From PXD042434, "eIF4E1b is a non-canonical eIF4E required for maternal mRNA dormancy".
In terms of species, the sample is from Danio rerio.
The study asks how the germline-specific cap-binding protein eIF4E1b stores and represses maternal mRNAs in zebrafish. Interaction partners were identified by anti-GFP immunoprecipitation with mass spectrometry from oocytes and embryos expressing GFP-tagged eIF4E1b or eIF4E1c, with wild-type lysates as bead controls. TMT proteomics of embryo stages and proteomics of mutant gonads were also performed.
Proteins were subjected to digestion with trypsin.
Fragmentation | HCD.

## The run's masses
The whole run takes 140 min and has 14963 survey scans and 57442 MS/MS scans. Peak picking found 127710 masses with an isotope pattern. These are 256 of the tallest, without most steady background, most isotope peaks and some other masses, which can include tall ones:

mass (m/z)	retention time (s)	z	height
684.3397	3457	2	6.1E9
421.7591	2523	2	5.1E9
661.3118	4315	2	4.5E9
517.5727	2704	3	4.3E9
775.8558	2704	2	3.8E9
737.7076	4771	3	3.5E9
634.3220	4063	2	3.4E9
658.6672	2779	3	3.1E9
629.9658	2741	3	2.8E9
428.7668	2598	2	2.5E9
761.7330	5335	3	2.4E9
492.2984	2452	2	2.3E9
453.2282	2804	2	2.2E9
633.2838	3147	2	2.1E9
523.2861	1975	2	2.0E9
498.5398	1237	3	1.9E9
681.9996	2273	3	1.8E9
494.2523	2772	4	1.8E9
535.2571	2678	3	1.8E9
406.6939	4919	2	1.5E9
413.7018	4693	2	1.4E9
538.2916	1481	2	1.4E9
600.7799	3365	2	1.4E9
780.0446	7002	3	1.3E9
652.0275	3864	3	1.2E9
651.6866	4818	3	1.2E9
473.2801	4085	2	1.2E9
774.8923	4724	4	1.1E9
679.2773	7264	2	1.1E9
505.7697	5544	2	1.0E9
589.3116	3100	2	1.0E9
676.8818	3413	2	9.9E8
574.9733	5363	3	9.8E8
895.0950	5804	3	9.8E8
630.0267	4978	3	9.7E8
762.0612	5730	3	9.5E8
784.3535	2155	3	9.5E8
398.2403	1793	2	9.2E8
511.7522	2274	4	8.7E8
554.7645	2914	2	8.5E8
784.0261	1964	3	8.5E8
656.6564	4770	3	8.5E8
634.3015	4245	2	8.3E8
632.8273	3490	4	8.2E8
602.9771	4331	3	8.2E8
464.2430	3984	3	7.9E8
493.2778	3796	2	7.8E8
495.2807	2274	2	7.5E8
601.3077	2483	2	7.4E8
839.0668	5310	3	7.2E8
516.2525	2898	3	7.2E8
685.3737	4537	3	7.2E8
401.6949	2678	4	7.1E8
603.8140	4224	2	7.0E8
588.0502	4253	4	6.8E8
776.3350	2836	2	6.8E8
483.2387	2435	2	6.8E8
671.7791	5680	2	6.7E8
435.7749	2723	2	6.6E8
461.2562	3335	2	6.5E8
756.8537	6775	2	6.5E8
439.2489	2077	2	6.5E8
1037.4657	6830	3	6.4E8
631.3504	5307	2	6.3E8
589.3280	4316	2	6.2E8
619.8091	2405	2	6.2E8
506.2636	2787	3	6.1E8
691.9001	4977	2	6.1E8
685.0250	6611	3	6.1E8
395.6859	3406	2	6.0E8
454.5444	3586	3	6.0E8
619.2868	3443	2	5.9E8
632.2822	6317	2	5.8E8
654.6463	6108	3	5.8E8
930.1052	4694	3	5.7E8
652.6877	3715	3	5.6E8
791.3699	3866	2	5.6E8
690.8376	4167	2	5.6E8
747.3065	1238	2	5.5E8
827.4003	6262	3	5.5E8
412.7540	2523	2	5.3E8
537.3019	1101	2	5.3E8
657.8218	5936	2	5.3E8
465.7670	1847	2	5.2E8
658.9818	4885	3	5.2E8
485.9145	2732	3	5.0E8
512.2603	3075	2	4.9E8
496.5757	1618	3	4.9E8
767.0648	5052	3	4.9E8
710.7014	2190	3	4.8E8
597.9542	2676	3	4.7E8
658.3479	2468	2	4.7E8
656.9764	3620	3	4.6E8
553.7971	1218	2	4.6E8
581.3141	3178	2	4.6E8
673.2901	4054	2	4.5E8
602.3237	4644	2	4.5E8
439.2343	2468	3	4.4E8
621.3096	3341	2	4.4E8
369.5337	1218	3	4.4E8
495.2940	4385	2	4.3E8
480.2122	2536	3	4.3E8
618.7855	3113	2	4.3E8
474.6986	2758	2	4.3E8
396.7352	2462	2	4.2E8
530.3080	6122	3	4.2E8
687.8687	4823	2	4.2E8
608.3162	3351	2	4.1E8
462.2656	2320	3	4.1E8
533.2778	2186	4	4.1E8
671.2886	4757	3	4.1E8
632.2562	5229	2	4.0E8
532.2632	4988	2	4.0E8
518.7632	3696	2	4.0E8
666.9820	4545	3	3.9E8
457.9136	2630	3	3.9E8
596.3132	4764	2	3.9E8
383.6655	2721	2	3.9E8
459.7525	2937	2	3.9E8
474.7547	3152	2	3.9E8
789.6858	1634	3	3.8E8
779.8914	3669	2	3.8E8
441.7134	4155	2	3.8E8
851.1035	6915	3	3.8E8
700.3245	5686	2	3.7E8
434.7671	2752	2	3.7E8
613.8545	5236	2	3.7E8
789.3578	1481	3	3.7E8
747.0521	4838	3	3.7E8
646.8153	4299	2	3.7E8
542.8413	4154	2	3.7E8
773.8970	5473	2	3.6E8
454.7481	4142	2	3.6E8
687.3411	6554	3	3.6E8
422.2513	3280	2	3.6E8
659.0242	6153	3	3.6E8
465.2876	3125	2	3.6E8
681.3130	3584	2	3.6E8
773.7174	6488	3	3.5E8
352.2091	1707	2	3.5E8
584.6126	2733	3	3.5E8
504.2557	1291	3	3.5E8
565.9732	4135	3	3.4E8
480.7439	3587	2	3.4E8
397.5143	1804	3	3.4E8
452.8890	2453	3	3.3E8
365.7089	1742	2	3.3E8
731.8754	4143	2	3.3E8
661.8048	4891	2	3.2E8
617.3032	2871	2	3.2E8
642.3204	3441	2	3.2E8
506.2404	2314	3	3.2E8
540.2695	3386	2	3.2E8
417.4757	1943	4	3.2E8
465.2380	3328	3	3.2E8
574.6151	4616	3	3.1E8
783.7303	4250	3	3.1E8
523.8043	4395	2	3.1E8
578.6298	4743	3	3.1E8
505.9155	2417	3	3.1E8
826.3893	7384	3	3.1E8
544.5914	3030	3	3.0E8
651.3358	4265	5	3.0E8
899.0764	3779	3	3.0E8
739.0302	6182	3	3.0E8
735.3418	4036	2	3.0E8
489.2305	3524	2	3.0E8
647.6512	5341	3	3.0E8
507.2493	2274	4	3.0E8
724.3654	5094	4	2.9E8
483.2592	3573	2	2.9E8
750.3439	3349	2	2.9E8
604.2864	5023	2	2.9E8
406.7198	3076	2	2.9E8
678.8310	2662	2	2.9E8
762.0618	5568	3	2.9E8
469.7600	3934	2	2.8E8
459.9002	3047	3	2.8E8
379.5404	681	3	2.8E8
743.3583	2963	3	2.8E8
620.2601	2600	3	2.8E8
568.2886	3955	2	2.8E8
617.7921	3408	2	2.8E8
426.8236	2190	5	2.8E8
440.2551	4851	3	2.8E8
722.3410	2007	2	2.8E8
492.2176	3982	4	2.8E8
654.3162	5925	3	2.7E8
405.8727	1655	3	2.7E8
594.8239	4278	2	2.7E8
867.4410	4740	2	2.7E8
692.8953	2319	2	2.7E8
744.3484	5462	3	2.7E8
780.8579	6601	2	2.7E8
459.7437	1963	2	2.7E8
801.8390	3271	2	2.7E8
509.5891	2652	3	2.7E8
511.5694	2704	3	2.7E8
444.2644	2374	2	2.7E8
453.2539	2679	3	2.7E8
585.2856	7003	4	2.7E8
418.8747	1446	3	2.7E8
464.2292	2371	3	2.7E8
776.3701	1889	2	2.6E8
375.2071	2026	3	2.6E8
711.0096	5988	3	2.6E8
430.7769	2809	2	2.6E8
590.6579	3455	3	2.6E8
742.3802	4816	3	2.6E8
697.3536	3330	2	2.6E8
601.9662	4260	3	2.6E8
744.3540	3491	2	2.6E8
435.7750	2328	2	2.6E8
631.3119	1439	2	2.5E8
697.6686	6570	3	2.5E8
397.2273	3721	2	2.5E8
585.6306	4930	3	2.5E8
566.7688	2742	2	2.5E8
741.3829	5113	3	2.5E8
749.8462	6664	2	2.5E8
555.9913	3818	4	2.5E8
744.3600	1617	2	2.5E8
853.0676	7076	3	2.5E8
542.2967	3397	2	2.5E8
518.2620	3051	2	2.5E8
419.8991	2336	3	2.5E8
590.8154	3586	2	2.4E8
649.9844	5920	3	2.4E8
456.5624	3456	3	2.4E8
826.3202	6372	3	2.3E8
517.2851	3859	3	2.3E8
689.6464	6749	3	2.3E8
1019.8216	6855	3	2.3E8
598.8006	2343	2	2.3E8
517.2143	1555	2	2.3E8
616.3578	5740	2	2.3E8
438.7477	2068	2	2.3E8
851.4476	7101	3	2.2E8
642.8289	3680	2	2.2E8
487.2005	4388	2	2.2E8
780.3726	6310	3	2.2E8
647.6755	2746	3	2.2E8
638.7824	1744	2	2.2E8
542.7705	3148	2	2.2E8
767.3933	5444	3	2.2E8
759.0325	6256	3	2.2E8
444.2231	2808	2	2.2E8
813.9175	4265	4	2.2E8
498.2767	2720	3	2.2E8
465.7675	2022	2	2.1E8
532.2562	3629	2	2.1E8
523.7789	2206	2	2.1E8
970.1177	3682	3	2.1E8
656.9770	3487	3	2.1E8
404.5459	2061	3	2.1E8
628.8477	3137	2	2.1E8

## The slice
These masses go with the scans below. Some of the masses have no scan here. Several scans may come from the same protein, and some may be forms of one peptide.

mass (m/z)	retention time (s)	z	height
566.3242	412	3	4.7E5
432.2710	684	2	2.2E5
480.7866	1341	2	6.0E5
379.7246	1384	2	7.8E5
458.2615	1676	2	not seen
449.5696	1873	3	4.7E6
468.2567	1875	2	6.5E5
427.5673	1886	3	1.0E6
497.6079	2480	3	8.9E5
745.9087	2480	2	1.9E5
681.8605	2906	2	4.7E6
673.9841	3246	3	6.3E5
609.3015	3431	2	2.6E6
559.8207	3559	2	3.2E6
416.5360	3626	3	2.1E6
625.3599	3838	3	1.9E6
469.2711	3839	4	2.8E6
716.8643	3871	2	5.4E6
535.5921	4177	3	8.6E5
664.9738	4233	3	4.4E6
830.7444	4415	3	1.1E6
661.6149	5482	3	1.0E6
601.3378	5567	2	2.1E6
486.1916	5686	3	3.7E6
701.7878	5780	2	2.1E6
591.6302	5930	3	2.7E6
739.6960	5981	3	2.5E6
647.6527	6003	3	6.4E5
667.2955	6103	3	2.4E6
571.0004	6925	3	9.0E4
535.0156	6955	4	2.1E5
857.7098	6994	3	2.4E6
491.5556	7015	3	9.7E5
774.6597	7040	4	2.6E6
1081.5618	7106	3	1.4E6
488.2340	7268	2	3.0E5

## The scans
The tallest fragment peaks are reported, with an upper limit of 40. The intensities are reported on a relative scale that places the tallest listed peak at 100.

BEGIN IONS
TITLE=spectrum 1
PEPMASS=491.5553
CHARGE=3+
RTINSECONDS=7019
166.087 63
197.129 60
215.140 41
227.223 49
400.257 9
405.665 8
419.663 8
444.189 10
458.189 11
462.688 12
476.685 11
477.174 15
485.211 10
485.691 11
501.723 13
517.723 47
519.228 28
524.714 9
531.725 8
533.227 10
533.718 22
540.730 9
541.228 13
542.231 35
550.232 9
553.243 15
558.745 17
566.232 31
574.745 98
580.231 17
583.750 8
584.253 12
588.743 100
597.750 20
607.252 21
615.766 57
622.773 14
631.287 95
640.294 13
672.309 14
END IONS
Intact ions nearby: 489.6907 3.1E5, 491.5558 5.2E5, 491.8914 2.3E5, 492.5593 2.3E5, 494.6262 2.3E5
Explained peaks: no ion series assigned
Assignment: not identified

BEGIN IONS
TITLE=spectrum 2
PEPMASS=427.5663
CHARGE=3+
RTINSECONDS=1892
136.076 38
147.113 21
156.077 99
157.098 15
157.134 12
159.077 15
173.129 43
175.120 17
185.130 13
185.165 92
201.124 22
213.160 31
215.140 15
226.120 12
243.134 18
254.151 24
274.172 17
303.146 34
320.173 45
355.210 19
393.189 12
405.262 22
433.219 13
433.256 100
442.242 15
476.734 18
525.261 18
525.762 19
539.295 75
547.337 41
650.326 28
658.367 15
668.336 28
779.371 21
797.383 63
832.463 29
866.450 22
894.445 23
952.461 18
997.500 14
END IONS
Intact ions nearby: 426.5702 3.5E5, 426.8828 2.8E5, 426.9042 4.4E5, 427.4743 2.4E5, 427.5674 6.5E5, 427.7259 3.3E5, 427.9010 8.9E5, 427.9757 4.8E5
Explained peaks:
147.113 y1
355.210 y3
442.242 y4
539.295 y5
668.336 y6
797.383 y7
997.500 y9
213.160 b2
201.124 y2-NH3
650.326 y6-H2O
779.371 y7-H2O
525.762 y10-H2O^2
185.165 a2
393.189 int. PSHA
Assignment: VLASLEEPSHAK
ID confidence: confident

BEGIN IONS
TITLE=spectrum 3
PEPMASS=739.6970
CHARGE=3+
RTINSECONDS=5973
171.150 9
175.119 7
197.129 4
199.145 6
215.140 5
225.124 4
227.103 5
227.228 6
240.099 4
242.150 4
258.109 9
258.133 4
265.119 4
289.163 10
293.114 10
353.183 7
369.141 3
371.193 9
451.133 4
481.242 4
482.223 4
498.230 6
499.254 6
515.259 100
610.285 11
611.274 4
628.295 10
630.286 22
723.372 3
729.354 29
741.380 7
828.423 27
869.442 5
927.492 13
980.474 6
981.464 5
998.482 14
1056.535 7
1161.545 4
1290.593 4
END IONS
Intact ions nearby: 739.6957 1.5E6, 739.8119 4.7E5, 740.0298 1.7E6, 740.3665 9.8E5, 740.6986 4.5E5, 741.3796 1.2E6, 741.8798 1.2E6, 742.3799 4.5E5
Explained peaks:
175.119 y1
289.163 y2
515.259 y4
258.133 y4^2
630.286 y5
729.354 y6
828.423 y7
927.492 y8
1056.535 y9
371.193 b3
499.254 b4
628.295 b5
741.380 b6
869.442 b7
998.482 b8
1161.545 b9
1290.593 b10
498.230 y4-NH3
225.124 b2-H2O
353.183 b3-H2O
481.242 b4-H2O
482.223 b4-NH3
610.285 b5-H2O
611.274 b5-NH3
723.372 b6-H2O
980.474 b8-H2O
981.464 b8-NH3
215.140 a2
171.150 int. VV-CO
199.145 int. VV
227.103 int. PE
240.099 int. QE-H2O
242.150 int. LQ
258.109 int. QE
265.119 int. EY-CO
293.114 int. EY
Assignment: ELQQELQEYEVVVDPENR
ID confidence: confident

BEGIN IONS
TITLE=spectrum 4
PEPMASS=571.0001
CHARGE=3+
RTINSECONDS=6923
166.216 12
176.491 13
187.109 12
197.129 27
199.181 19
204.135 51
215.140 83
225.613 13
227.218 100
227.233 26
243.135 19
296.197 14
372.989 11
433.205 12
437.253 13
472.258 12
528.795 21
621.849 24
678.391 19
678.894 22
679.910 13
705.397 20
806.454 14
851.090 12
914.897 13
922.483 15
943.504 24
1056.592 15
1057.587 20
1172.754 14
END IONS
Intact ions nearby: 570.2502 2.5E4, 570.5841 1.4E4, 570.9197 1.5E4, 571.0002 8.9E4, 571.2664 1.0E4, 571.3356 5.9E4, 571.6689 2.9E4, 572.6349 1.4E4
Explained peaks:
204.135 y2
705.397 y7
806.454 y8
943.504 y9
472.258 y9^2
1056.592 y10
528.795 y10^2
621.849 y12^2
678.391 y13^2
243.135 b2
187.109 y2-NH3
215.140 a2
437.253 int. SVLH
678.894 y13^2+i
Assignment: ELLLSVLHTMGTIVGK
ID confidence: confident

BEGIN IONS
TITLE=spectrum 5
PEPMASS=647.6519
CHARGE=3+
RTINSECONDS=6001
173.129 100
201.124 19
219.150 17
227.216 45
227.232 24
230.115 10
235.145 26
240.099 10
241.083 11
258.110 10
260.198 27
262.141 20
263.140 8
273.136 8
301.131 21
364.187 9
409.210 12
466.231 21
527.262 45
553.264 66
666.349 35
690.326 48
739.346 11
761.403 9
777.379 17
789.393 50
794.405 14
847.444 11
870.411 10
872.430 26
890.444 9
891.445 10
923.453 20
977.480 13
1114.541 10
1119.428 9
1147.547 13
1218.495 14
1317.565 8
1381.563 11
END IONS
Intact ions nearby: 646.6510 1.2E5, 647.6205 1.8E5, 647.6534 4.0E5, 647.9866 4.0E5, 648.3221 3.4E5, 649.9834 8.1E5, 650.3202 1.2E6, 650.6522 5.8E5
Explained peaks:
262.141 y2
409.210 y3
466.231 y4
553.264 y5
666.349 y6
794.405 y7
923.453 y8
527.262 b4
690.326 b5
789.393 b6
890.444 b7
1147.547 b9
777.379 y7-NH3
872.430 b7-H2O
761.403 a6
173.129 int. VT-CO
201.124 int. VT
230.115 int. TQ
235.145 int. YV-CO
240.099 int. QE-H2O
258.110 int. QE
263.140 int. YV
273.136 int. YH-CO
301.131 int. YH
364.187 int. YVT
891.445 b7+i
Assignment: [Acetyl]-ALYHYVTQEQLSGFDK
ID confidence: confident

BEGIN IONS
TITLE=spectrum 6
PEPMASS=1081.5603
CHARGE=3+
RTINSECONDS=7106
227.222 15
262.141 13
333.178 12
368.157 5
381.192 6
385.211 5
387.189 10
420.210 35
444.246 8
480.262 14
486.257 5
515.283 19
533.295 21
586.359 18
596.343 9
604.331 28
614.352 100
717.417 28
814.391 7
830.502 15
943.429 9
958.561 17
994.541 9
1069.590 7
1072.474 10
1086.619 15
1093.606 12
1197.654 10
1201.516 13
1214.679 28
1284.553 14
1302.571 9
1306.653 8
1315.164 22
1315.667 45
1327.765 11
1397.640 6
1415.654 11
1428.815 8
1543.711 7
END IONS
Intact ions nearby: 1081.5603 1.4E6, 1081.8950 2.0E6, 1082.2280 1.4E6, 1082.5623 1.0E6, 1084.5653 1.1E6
Explained peaks:
262.141 y2
333.178 y3
420.210 y4
533.295 y5
604.331 y6
717.417 y7
830.502 y8
958.561 y9
1086.619 y10
1214.679 y11
1327.765 y12
1428.815 y13
1315.164 y23^2
444.246 b4
515.283 b5
614.352 b6
994.541 b9
1093.606 b10
1069.590 y10-NH3
1197.654 y11-NH3
1306.653 y23-NH3^2
596.343 b6-H2O
586.359 a6
381.192 int. PPW
385.211 int. DVAV
387.189 int. TDVA
480.262 int. VPPW
1315.667 y23^2+i
Assignment: KTDVAVPPWVGYNEEETIQQQILALSADK
ID confidence: confident

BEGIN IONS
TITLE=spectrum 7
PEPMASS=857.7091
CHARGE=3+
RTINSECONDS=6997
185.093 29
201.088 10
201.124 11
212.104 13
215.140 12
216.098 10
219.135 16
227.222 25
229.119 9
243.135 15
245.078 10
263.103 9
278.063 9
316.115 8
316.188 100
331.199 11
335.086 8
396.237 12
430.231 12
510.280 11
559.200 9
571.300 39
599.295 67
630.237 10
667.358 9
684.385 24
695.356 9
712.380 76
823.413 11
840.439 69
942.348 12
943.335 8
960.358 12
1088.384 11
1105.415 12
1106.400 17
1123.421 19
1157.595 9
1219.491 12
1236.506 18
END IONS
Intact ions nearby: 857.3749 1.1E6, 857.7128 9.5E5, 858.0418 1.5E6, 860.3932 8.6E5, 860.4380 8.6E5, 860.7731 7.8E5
Explained peaks:
219.135 y2
316.188 y3
430.231 y4
201.088 b2
316.115 b3
559.200 b5
630.237 b6
960.358 b9
1123.421 b10
1236.506 b11
201.124 y2-H2O
942.348 b9-H2O
943.335 b9-NH3
1105.415 b10-H2O
1106.400 b10-NH3
335.086 int. C[+45.9877]QG
Assignment: AEDENANDTYIIEC[+45.9877]QGVGATNPSL via the M+1 peak
ID confidence: probable

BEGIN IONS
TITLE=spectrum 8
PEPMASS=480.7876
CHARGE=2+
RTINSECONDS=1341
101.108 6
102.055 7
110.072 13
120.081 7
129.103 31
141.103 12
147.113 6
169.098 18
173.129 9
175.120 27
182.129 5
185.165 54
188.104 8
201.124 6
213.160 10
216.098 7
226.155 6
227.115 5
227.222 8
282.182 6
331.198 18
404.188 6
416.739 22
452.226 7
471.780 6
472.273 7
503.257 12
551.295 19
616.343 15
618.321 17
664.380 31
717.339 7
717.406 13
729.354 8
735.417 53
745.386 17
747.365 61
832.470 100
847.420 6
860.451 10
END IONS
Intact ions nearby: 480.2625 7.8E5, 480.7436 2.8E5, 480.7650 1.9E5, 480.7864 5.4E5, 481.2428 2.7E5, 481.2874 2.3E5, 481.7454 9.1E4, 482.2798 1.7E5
Explained peaks:
175.120 y1
452.226 y3
551.295 y4
664.380 y5
735.417 y6
832.470 y7
416.739 y7^2
226.155 b2
101.108 a1
471.780 precursor-H2O^2
472.273 precursor-NH3^2
141.103 int. PA-CO
169.098 int. PA
185.165 int. IV-CO
213.160 int. IV
282.182 int. PAI
Assignment: KPAIVNYR
ID confidence: confident

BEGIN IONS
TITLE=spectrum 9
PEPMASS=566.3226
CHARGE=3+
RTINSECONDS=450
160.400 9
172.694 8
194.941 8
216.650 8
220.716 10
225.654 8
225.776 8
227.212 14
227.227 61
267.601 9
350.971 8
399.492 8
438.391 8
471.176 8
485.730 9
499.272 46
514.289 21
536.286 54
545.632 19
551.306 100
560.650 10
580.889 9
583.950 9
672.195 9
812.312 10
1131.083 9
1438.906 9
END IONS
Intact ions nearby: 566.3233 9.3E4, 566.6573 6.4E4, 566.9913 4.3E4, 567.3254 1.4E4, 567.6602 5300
Explained peaks: no ion series assigned
Assignment: unknown

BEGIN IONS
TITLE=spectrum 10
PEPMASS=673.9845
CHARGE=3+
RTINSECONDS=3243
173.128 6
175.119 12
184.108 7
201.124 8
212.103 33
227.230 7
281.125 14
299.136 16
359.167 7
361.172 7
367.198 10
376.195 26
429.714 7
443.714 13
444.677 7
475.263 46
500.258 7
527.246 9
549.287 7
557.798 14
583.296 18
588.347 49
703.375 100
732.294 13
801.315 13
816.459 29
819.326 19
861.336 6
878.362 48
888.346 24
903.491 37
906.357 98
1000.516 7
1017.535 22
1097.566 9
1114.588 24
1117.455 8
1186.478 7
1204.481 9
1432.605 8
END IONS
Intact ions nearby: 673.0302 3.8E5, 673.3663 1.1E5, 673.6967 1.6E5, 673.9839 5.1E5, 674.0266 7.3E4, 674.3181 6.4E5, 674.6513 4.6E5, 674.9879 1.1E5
Explained peaks:
175.119 y1
376.195 y3
475.263 y4
588.347 y5
703.375 y6
816.459 y7
903.491 y8
1017.535 y9
1114.588 y10
557.798 y10^2
583.296 b5
732.294 b6
819.326 b7
906.357 b8
1117.455 b10
1204.481 b11
1432.605 b13
359.167 y3-NH3
1000.516 y9-NH3
1097.566 y10-NH3
549.287 y10-NH3^2
801.315 b7-H2O
888.346 b8-H2O
444.677 b8-H2O^2
1186.478 b11-H2O
878.362 a8
173.128 int. SL-CO
184.108 int. PN-CO
201.124 int. SL
212.103 int. PN
281.125 int. SPN-H2O
299.136 int. SPN
527.246 int. PNSLD
Assignment: RPNTNC[+45.9877]SSPNSLDIVSNR
ID confidence: probable

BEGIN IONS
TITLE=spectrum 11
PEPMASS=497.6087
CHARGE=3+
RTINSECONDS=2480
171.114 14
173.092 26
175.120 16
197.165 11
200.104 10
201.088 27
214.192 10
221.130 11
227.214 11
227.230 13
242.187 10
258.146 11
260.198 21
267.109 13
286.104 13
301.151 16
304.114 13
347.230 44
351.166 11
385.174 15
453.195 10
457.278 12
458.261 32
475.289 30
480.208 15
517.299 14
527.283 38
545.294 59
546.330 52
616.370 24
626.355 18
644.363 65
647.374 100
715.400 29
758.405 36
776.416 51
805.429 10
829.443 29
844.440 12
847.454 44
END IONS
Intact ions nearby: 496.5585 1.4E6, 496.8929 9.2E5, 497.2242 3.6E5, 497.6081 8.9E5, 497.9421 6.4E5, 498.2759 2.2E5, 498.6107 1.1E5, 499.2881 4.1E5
Explained peaks:
260.198 y2
347.230 y3
475.289 y4
546.330 y5
647.374 y6
776.416 y7
847.454 y8
242.187 b2
458.261 b4
545.294 b5
644.363 b6
715.400 b7
844.440 b8
457.278 y4-H2O
758.405 y7-H2O
829.443 y8-H2O
527.283 b5-H2O
626.355 b6-H2O
214.192 a2
517.299 a5
616.370 a6
171.114 int. VA
173.092 int. TA
200.104 int. AQ
201.088 int. AE
258.146 int. SVA
286.104 int. SES-H2O
301.151 int. TAQ
304.114 int. SES
Assignment: KISESVAETAQSIK
ID confidence: confident

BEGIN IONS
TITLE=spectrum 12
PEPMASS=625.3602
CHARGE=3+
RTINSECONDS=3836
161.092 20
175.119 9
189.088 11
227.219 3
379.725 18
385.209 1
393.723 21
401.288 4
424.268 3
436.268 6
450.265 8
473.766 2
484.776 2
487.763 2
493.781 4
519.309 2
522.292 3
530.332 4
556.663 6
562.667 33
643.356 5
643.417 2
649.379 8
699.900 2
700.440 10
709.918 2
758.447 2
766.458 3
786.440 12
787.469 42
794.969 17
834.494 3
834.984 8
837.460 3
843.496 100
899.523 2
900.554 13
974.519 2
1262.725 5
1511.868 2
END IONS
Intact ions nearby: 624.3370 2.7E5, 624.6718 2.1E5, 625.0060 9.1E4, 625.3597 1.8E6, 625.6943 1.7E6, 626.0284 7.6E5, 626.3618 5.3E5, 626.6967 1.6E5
Explained peaks:
175.119 y1
401.288 y3
530.332 y4
643.417 y5
700.440 y6
787.469 y7
900.554 y8
519.309 y9^2
1262.725 y11
709.918 y12^2
766.458 y13^2
794.969 y14^2
843.496 y15^2
562.667 y15^3
189.088 b2
837.460 b8
974.519 b9
487.763 b9^2
834.494 y15-H2O^2
834.984 y15-NH3^2
161.092 a2
424.268 int. PGLR
649.379 int. PGLRPQ
Assignment: STPGLRPQHLSGLELLR
ID confidence: confident

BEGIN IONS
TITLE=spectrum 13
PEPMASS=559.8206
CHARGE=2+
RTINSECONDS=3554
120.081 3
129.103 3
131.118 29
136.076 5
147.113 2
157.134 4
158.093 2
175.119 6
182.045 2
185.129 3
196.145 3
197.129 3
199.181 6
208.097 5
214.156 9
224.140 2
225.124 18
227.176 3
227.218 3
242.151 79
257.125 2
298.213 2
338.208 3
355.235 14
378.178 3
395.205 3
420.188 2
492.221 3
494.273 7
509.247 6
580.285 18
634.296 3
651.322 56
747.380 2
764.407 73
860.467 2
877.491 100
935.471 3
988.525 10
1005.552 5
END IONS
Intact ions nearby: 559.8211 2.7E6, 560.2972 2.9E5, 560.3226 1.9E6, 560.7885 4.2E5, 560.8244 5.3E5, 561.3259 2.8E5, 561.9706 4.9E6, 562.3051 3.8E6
Explained peaks:
175.119 y1
395.205 y3
509.247 y4
580.285 y5
651.322 y6
764.407 y7
877.491 y8
1005.552 y9
242.151 b2
355.235 b3
158.093 y1-NH3
378.178 y3-NH3
492.221 y4-NH3
634.296 y6-NH3
747.380 y7-NH3
860.467 y8-NH3
988.525 y9-NH3
224.140 b2-H2O
225.124 b2-NH3
338.208 b3-NH3
214.156 a2
157.134 int. IA-CO
185.129 int. IA
199.181 int. II-CO
227.176 int. II
257.125 int. AAN
298.213 int. IIA
420.188 int. AANY
136.076 immonium Y
Assignment: IQIIAANYGR
ID confidence: confident

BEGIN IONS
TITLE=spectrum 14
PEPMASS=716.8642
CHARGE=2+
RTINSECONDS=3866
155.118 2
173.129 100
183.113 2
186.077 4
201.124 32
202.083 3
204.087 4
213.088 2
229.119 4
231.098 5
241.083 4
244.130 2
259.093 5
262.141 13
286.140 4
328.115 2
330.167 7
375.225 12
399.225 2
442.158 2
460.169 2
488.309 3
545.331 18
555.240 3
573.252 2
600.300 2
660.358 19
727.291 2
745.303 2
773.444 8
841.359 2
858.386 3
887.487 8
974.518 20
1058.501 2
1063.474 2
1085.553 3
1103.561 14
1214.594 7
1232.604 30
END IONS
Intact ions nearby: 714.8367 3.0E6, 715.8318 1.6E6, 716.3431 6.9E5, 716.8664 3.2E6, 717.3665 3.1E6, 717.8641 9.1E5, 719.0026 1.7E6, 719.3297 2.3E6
Explained peaks:
262.141 y2
375.225 y3
488.309 y4
545.331 y5
660.358 y6
773.444 y7
887.487 y8
974.518 y9
1103.561 y10
1232.604 y11
201.124 b2
330.167 b3
1058.501 b10
244.130 y2-H2O
1085.553 y10-H2O
1214.594 y11-H2O
183.113 b2-H2O
173.129 a2
202.083 int. SN
229.119 int. VE
231.098 int. EE-CO
241.083 int. EE-H2O
259.093 int. EE
286.140 int. IDG
399.225 int. IDGI
460.169 int. EESN
Assignment: TVEESNIDGIIDK
ID confidence: confident

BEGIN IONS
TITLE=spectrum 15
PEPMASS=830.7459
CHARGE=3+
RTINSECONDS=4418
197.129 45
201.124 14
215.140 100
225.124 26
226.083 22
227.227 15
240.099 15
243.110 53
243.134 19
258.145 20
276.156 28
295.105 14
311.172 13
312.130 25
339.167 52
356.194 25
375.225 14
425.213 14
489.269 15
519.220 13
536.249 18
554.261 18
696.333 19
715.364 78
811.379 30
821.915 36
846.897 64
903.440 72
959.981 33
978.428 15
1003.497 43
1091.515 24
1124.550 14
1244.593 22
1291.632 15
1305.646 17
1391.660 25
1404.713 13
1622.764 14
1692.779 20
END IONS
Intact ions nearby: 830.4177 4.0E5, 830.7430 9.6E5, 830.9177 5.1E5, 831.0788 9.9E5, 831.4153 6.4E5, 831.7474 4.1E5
Explained peaks:
276.156 y2
375.225 y3
489.269 y4
715.364 y6
1244.593 y11
1391.660 y12
696.333 y12^2
811.379 y14^2
1692.779 y15
846.897 y15^2
903.440 y16^2
959.981 y17^2
1003.497 y18^2
1124.550 y20^2
243.134 b2
258.145 y2-H2O
225.124 b2-H2O
339.167 b3-H2O
554.261 b5-H2O
821.915 b15-H2O^2
215.140 a2
201.124 int. SI
243.110 int. NQ
356.194 int. INQ
Assignment: EINQSIIATEFGSNRDPENVEK
ID confidence: confident

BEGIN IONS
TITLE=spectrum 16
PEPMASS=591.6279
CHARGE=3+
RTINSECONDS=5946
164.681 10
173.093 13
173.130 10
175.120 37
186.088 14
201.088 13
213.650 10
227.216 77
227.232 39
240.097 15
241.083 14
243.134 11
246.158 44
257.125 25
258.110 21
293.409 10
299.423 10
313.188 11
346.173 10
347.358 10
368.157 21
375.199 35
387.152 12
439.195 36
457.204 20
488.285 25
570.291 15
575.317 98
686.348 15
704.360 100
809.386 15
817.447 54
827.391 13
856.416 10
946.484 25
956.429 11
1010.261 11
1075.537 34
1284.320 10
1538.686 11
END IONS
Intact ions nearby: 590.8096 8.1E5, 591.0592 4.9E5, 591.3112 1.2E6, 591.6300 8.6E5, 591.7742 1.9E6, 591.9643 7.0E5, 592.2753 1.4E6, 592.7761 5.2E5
Explained peaks:
175.120 y1
246.158 y2
375.199 y3
488.285 y4
575.317 y5
704.360 y6
817.447 y7
946.484 y8
1075.537 y9
201.088 b2
258.110 b3
457.204 b5
570.291 b6
827.391 b8
956.429 b9
686.348 y6-H2O
240.097 b3-H2O
368.157 b4-H2O
439.195 b5-H2O
809.386 b8-H2O
173.093 a2
186.088 int. GQ
243.134 int. EL
257.125 int. AGQ
313.188 int. QAL
387.152 int. QEE
Assignment: EAGQALQEELESLEAR
ID confidence: confident

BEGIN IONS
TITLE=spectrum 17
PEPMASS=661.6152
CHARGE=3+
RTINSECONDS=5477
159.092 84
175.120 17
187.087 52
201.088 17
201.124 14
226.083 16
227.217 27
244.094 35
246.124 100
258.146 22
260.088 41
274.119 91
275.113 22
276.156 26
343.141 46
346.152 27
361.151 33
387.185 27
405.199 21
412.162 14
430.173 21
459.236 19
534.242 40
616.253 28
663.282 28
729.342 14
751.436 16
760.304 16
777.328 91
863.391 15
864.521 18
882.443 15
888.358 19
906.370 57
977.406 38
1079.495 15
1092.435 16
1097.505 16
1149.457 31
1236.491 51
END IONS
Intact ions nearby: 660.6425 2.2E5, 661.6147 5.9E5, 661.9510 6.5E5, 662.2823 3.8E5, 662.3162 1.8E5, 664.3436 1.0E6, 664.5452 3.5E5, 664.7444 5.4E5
Explained peaks:
276.156 y2
405.199 y3
534.242 y4
663.282 y5
777.328 y6
906.370 y7
977.406 y8
1092.435 y9
1149.457 y10
1236.491 y11
274.119 b2
361.151 b3
258.146 y2-H2O
387.185 y3-H2O
760.304 y6-NH3
888.358 y7-H2O
343.141 b3-H2O
430.173 b4-H2O
616.253 b5-H2O
729.342 b6-H2O
246.124 a2
201.088 int. AE
201.124 int. LS
226.083 int. EN-H2O
244.094 int. EN
260.088 int. SGD
159.092 immonium W
Assignment: SWSSWLSGDAENEEEEK
ID confidence: confident

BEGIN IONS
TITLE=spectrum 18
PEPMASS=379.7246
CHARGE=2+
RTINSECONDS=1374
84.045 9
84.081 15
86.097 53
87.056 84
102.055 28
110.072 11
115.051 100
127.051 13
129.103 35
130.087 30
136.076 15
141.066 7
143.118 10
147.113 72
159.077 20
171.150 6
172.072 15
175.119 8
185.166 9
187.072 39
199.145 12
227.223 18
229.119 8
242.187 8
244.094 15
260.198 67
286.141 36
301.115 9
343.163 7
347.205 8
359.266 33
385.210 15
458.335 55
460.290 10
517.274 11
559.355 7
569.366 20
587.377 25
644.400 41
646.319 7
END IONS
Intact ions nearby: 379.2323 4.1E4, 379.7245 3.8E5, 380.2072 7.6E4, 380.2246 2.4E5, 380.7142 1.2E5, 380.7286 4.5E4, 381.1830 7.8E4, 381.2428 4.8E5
Explained peaks:
147.113 y1
260.198 y2
359.266 y3
458.335 y4
587.377 y5
644.400 y6
115.051 b2
172.072 b3
301.115 b4
129.103 y1-H2O
130.087 y1-NH3
242.187 y2-H2O
569.366 y5-H2O
87.056 a2
159.077 int. GE-CO
171.150 int. VV-CO
187.072 int. GE
199.145 int. VV
229.119 int. EV
244.094 int. GGE
286.141 int. GEV
343.163 int. GGEV
385.210 int. GEVV
84.045 immonium E-H2O
84.081 immonium K-NH3
86.097 immonium L/I
102.055 immonium E
Assignment: GGGEVVLK
ID confidence: confident

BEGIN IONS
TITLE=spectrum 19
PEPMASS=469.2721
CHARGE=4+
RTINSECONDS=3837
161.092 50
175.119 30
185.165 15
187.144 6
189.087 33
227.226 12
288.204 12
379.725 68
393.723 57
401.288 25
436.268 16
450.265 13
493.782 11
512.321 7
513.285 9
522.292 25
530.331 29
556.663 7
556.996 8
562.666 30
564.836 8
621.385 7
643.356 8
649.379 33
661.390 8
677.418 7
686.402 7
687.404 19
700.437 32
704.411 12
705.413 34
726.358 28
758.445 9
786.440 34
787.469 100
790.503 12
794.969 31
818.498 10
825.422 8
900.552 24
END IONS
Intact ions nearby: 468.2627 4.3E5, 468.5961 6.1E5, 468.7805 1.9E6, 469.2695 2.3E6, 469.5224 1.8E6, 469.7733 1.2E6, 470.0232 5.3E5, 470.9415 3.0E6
Same neutral mass as scan 12, in a different charge state and at about the same time. Shared peaks include that scan's y1, y3, y4, y6, y7, y8, y14^2 and y15^3.
Explained peaks:
175.119 y1
288.204 y2
401.288 y3
530.331 y4
700.437 y6
787.469 y7
900.552 y8
794.969 y14^2
562.666 y15^3
189.087 b2
512.321 y4-H2O
161.092 a2
649.379 int. PGLRPQ
Assignment: STPGLRPQHLSGLELLR
ID confidence: confident

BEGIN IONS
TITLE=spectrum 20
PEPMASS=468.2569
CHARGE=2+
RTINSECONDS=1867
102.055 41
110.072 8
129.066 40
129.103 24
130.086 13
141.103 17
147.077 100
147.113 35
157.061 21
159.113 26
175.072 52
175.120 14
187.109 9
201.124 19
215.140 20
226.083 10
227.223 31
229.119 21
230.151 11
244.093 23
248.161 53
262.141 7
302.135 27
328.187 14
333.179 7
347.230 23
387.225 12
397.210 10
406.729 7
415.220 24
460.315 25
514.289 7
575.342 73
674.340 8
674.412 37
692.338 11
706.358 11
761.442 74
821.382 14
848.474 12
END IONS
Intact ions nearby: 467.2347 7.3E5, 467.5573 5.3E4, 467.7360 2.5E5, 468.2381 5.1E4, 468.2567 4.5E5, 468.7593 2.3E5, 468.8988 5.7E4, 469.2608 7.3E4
Explained peaks:
147.113 y1
248.161 y2
347.230 y3
460.315 y4
575.342 y5
674.412 y6
761.442 y7
848.474 y8
175.072 b2
129.103 y1-H2O
130.086 y1-NH3
230.151 y2-H2O
157.061 b2-H2O
244.093 b3-H2O
147.077 a2
159.113 int. SV-CO
187.109 int. SV
201.124 int. VT
229.119 int. DL
302.135 int. SVD
328.187 int. VDL
415.220 int. SVDL
Assignment: SSSVDLVTK
ID confidence: confident

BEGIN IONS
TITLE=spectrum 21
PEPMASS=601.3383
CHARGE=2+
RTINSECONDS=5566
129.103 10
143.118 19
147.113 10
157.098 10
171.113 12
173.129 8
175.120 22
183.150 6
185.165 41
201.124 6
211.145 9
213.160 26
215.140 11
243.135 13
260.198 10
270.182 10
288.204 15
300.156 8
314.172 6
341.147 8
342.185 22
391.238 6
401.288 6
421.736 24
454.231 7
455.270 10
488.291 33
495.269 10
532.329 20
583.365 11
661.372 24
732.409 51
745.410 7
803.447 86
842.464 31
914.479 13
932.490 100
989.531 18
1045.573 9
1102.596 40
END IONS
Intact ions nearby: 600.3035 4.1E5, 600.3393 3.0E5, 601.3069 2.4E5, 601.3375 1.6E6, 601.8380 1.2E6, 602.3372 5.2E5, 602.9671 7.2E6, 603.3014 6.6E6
Explained peaks:
175.120 y1
288.204 y2
401.288 y3
532.329 y4
661.372 y5
732.409 y6
803.447 y7
932.490 y8
1045.573 y9
1102.596 y10
157.098 b2
270.182 b3
129.103 a2
143.118 int. GI-CO
171.113 int. GI
215.140 int. IE-CO
243.135 int. IE
300.156 int. GIE
314.172 int. IEA
Assignment: VGIEAAEMLLR
ID confidence: confident

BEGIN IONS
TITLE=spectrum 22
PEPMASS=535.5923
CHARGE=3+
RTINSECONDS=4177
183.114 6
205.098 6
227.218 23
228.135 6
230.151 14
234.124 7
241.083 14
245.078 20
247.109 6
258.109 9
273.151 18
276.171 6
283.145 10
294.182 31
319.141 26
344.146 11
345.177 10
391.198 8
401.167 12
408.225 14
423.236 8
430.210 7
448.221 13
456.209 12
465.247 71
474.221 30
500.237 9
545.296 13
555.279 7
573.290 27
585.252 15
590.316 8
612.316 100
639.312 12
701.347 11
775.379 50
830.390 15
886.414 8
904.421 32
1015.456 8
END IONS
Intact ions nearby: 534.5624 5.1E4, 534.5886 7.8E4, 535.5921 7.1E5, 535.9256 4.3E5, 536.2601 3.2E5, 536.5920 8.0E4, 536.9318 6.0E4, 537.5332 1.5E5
Explained peaks:
294.182 y2
408.225 y3
465.247 y4
612.316 y5
775.379 y6
904.421 y7
230.151 b2
345.177 b3
474.221 b4
573.290 b5
701.347 b6
830.390 b7
276.171 y2-H2O
391.198 y3-NH3
448.221 y4-NH3
886.414 y7-H2O
1015.456 y8-NH3
456.209 b4-H2O
555.279 b5-H2O
545.296 a5
205.098 int. FG
228.135 int. VQ
245.078 int. DE
258.109 int. QE
319.141 int. FGN
344.146 int. DEV
Assignment: TKDEVQEYFGNFK
ID confidence: confident

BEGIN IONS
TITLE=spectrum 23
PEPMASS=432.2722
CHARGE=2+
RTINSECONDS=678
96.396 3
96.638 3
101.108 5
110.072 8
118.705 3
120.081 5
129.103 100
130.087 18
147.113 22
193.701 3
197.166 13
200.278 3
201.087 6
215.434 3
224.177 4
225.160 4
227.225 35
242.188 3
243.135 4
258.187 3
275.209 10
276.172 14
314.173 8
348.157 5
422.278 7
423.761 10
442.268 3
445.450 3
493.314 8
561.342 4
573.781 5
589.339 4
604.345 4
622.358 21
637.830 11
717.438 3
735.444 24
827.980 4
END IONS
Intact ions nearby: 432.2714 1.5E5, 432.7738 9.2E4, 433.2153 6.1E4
Explained peaks:
147.113 y1
275.209 y2
422.278 y3
493.314 y4
622.358 y5
735.444 y6
242.188 b2
442.268 b4
589.339 b5
717.438 b6
129.103 y1-H2O
130.087 y1-NH3
604.345 y5-H2O
224.177 b2-H2O
225.160 b2-NH3
101.108 a1
561.342 a5
423.761 precursor-NH3^2
314.173 int. IEA
348.157 int. EAF
120.081 immonium F
Assignment: KIEAFKK
ID confidence: confident

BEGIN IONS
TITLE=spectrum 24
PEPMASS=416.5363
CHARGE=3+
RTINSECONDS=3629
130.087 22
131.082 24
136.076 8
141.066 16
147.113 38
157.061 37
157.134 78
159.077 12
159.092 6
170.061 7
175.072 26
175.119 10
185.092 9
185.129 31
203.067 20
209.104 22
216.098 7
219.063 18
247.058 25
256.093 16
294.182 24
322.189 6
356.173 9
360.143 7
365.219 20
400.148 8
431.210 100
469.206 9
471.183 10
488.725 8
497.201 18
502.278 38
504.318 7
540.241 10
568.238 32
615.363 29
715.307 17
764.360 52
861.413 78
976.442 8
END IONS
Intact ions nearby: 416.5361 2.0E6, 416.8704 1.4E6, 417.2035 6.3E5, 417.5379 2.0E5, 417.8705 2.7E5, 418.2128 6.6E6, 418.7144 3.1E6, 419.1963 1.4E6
Explained peaks:
147.113 y1
294.182 y2
365.219 y3
502.278 y4
615.363 y5
764.360 y6
861.413 y7
431.210 y7^2
976.442 y8
488.725 y8^2
185.129 b2
130.087 y1-NH3
157.134 a2
131.082 int. AS-CO
141.066 int. AS-H2O
159.077 int. AS
175.072 int. SD-CO
203.067 int. SD
209.104 int. HA
219.063 int. PC[+45.9877]-CO
247.058 int. PC[+45.9877]
322.189 int. IHA
356.173 int. HAF
360.143 int. PC[+45.9877]I
400.148 int. C[+45.9877]IH
471.183 int. C[+45.9877]IHA
497.201 int. PC[+45.9877]IH
568.238 int. PC[+45.9877]IHA
715.307 int. PC[+45.9877]IHAF
Assignment: LASDPC[+45.9877]IHAFK
ID confidence: probable

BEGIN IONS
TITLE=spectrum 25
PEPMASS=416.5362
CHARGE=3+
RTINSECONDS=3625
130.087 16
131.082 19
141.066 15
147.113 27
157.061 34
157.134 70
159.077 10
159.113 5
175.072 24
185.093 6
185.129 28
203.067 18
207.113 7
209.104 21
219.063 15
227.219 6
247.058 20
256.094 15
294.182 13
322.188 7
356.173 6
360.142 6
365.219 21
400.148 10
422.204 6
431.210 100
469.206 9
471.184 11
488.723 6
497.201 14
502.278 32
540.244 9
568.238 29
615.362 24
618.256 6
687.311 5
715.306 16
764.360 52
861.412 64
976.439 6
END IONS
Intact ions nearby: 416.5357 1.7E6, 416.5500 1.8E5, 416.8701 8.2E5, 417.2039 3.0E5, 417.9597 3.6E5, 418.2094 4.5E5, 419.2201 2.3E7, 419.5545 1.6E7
The same precursor as scan 24 and at about the same time. Shared peaks include scan 24's y3, y4, y5, y6, y7, y7^2, y8 and y8^2.
Explained peaks:
147.113 y1
294.182 y2
365.219 y3
502.278 y4
615.362 y5
764.360 y6
861.412 y7
431.210 y7^2
976.439 y8
488.723 y8^2
185.129 b2
130.087 y1-NH3
157.134 a2
131.082 int. AS-CO
141.066 int. AS-H2O
159.077 int. AS
175.072 int. SD-CO
203.067 int. SD
209.104 int. HA
219.063 int. PC[+45.9877]-CO
247.058 int. PC[+45.9877]
322.188 int. IHA
356.173 int. HAF
360.142 int. PC[+45.9877]I
400.148 int. C[+45.9877]IH
471.184 int. C[+45.9877]IHA
497.201 int. PC[+45.9877]IH
568.238 int. PC[+45.9877]IHA
715.306 int. PC[+45.9877]IHAF
Assignment: LASDPC[+45.9877]IHAFK
ID confidence: probable

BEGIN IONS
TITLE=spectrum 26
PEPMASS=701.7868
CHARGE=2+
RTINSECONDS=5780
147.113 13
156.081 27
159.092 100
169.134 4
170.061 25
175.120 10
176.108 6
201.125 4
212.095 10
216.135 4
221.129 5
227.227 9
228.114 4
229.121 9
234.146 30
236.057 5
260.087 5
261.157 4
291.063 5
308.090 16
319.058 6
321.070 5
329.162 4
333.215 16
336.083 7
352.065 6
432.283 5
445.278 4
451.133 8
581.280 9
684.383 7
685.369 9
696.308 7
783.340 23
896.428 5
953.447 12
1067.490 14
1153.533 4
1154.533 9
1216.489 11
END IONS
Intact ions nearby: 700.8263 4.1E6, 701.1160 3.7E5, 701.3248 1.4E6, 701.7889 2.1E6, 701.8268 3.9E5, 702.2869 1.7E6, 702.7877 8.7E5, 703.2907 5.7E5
Explained peaks:
147.113 y1
234.146 y2
333.215 y3
432.283 y4
581.280 y5
696.308 y6
783.340 y7
896.428 y8
953.447 y9
1067.490 y10
1216.489 y11
336.083 b2
216.135 y2-H2O
308.090 a2
201.125 int. LS
321.070 int. C[+45.9877]NG
352.065 int. SDC[+45.9877]
451.133 int. SDC[+45.9877]V
159.092 immonium W
Assignment: WC[+45.9877]NGLSDC[+45.9877]VVSK
ID confidence: probable

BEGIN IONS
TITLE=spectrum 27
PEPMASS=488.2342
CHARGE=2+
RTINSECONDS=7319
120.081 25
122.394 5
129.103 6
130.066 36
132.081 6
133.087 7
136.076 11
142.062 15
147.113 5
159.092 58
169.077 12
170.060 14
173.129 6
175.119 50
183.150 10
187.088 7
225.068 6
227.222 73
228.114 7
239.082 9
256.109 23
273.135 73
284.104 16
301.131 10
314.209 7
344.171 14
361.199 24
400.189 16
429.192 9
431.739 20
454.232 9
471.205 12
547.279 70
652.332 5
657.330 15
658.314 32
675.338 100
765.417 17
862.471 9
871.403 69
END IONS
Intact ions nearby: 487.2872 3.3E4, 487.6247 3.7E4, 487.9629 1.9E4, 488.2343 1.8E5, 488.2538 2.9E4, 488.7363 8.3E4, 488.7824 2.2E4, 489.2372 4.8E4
Explained peaks: no ion series assigned
Assignment: unidentified

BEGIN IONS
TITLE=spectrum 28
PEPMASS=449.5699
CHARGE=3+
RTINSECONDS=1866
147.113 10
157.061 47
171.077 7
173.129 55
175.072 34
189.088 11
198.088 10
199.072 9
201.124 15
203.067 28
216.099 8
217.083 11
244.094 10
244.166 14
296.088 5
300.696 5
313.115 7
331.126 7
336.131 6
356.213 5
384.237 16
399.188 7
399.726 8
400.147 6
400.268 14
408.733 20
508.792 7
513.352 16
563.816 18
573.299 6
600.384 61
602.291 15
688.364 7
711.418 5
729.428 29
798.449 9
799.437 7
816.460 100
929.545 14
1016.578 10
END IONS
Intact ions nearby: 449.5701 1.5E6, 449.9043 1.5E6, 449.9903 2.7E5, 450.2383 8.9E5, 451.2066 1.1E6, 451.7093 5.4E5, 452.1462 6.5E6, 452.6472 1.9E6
Explained peaks:
147.113 y1
244.166 y2
400.268 y3
513.352 y4
600.384 y5
300.696 y5^2
729.428 y6
816.460 y7
408.733 y7^2
929.545 y8
1016.578 y9
508.792 y9^2
203.067 b2
331.126 b3
711.418 y6-H2O
356.213 y6-H2O^2
798.449 y7-H2O
799.437 y7-NH3
399.726 y7-H2O^2
563.816 y10-H2O^2
313.115 b3-H2O
400.147 b4-H2O
175.072 a2
173.129 int. SI-CO
189.088 int. SE-CO
198.088 int. QS-H2O
199.072 int. SE-H2O
201.124 int. SI
216.099 int. QS
217.083 int. SE
244.094 int. DQ
Assignment: SDQSISESIRPK
ID confidence: confident

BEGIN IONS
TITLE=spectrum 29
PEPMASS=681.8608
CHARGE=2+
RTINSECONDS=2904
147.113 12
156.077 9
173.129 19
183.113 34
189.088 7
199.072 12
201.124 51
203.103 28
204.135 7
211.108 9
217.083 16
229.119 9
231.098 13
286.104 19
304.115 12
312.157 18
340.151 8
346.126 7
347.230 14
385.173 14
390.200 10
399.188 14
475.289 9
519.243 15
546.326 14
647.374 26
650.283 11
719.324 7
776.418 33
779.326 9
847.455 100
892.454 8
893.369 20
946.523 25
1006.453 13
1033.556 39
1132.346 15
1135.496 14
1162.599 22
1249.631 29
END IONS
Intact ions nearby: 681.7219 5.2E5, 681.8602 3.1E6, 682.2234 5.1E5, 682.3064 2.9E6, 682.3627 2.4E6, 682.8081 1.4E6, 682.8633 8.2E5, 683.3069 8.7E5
Relative to scan 11, the neutral mass is about 128.10 Da lighter. Recurring here: scan 11's y3, y4, y5, y6, y7 and y8.
Explained peaks:
147.113 y1
347.230 y3
475.289 y4
546.326 y5
647.374 y6
776.418 y7
847.455 y8
946.523 y9
1033.556 y10
1162.599 y11
1249.631 y12
201.124 b2
183.113 b2-H2O
312.157 b3-H2O
399.188 b4-H2O
173.129 a2
189.088 int. SE-CO
199.072 int. SE-H2O
203.103 int. ET-CO
217.083 int. SE
231.098 int. ET
286.104 int. SES-H2O
304.115 int. SES
Assignment: ISESVAETAQSIK
ID confidence: confident
Probably mixed in: EVELNEMDQEK (2+), giving b2 229.119, y4 519.243, y5 650.283, y6 779.326, y7 893.369, y8 1006.453, y9 1135.496

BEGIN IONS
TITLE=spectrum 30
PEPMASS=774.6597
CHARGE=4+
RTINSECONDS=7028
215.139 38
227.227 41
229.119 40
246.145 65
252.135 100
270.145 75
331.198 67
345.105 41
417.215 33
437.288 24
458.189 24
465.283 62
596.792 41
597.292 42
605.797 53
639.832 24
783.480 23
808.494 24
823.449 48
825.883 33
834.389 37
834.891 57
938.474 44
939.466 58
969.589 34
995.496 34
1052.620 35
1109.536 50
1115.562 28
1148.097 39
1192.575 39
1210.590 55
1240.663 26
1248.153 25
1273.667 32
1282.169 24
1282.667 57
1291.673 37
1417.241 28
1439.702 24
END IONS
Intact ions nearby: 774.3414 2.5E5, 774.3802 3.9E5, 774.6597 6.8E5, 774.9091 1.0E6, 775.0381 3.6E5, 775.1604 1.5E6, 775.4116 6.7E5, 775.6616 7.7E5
Explained peaks: no ion series assigned
Assignment: no confident match

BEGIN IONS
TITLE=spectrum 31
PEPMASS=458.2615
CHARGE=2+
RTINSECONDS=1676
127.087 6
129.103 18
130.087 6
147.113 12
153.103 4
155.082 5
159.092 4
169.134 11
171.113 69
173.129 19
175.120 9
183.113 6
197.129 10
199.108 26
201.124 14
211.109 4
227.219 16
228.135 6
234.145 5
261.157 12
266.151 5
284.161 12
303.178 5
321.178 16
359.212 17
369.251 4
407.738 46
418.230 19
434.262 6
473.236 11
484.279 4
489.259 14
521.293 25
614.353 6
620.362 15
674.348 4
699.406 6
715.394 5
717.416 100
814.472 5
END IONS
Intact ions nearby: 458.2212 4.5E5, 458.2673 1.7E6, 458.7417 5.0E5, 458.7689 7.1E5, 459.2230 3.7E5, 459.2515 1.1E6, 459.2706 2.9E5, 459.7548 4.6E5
Explained peaks:
147.113 y1
234.145 y2
321.178 y3
434.262 y4
521.293 y5
620.362 y6
717.416 y7
359.212 y7^2
814.472 y8
407.738 y8^2
199.108 b2
129.103 y1-H2O
130.087 y1-NH3
699.406 y7-H2O
171.113 a2
169.134 int. PV-CO
173.129 int. SI-CO
183.113 int. SI-H2O
197.129 int. PV
201.124 int. SI
266.151 int. PVS-H2O
284.161 int. PVS
484.279 int. PVSIS
Assignment: TPPVSISSK
ID confidence: confident

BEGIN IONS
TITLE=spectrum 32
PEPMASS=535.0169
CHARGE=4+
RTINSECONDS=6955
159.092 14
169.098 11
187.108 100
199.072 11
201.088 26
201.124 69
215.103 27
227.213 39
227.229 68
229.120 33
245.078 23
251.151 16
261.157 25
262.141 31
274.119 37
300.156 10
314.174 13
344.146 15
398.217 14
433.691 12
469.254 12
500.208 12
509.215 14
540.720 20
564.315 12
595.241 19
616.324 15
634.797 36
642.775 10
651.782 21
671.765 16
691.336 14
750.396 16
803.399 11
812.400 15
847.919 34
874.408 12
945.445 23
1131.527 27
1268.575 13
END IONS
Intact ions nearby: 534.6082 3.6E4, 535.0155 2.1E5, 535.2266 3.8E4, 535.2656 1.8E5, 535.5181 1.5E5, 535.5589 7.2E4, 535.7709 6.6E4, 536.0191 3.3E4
Explained peaks:
261.157 y2
398.217 y3
469.254 y4
616.324 y5
874.408 y7
945.445 y8
1131.527 y9
1268.575 y10
634.797 y10^2
691.336 y11^2
812.400 y13^2
847.919 y14^2
229.120 b2
344.146 b3
300.156 y5-NH3^2
803.399 y13-H2O^2
201.124 a2
187.108 int. DV-CO
201.088 int. AE
215.103 int. DV
245.078 int. ED
251.151 int. LH
314.174 int. AEI
159.092 immonium W
Assignment: VEDVAEILHWAEEFAHNK
ID confidence: confident

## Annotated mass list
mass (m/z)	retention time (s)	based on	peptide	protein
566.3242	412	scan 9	unassigned	-
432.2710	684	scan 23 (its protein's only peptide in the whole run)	KIEAFKK	stmp1 (rests on one peptide)
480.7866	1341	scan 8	KPAIVNYR	fi41b10
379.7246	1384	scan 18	GGGEVVLK	rtca
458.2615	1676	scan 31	TPPVSISSK	syap1
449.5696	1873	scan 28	SDQSISESIRPK	syap1
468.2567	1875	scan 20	SSSVDLVTK	impa1
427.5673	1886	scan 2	VLASLEEPSHAK	gemin4
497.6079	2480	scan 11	KISESVAETAQSIK	syap1
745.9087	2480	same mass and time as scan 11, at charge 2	KISESVAETAQSIK	syap1
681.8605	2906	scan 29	ISESVAETAQSIK	syap1
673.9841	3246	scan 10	RPNTNC[+45.9877]SSPNSLDIVSNR	fi41b10
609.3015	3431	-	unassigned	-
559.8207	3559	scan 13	IQIIAANYGR	fi41b10
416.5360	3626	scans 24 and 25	LASDPC[+45.9877]IHAFK	fi41b10
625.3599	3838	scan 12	STPGLRPQHLSGLELLR	rtca
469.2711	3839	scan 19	STPGLRPQHLSGLELLR	rtca
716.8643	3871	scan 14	TVEESNIDGIIDK	syap1
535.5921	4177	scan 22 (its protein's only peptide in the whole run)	TKDEVQEYFGNFK	mrto4 (rests on one peptide)
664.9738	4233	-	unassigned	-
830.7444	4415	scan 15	EINQSIIATEFGSNRDPENVEK	impa1
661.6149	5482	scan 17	SWSSWLSGDAENEEEEK	syap1
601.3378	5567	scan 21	VGIEAAEMLLR	rtca
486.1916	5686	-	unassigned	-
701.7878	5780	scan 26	WC[+45.9877]NGLSDC[+45.9877]VVSK	fi41b10
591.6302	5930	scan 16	EAGQALQEELESLEAR	aars2
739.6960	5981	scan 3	ELQQELQEYEVVVDPENR	syap1
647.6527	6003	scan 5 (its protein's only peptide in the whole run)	[Acetyl]-ALYHYVTQEQLSGFDK	selenoi (rests on one peptide)
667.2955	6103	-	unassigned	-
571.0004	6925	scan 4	ELLLSVLHTMGTIVGK	gemin4
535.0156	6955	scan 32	VEDVAEILHWAEEFAHNK	aars2
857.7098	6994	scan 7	AEDENANDTYIIEC[+45.9877]QGVGATNPSL via the M+1 peak	rtca
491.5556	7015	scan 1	unassigned	-
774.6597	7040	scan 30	unassigned	-
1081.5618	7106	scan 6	KTDVAVPPWVGYNEEETIQQQILALSADK	syap1
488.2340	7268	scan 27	unassigned	-

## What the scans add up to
- Scans 2 and 4: 2 peptides of Gem (Nuclear organelle) associated protein 4 (gemin4, Q503T2). These scans cover residues 354-365 and 726-741 of its 1057 residues.
- Scans 3, 6, 11, 14, 17, 28, 29 and 31: 8 peptides of Synapse-associated protein 1 (syap1, Q7ZV98). These scans cover residues 4-20, 63-76, 78-90, 111-139, 225-245 and 301-318 of its 334 residues.
- Scans 7, 12, 18, 19 and 21: 4 peptides of RNA 3'-terminal phosphate cyclase (rtca, Q7ZUX5). These scans cover residues 44-60, 164-171, 272-282 and 340-363 of its 363 residues.
- Scans 8, 10, 13, 24, 25 and 26: 5 peptides of Uncharacterized protein isoform X1 (fi41b10, F1R0Y8). These scans cover residues 21-28, 92-103, 106-116, 148-157 and 169-186 of its 220 residues.
- Scans 15 and 20: 2 peptides of Inositol-1-monophosphatase (impa1, Q6DGB2). These scans cover residues 37-45 and 153-174 of its 282 residues.
- Scans 16 and 32: 2 peptides of Alanine--tRNA ligase (aars2, A0A8M1Q6V5). These scans cover residues 799-814 and 979-996 of its 1004 residues.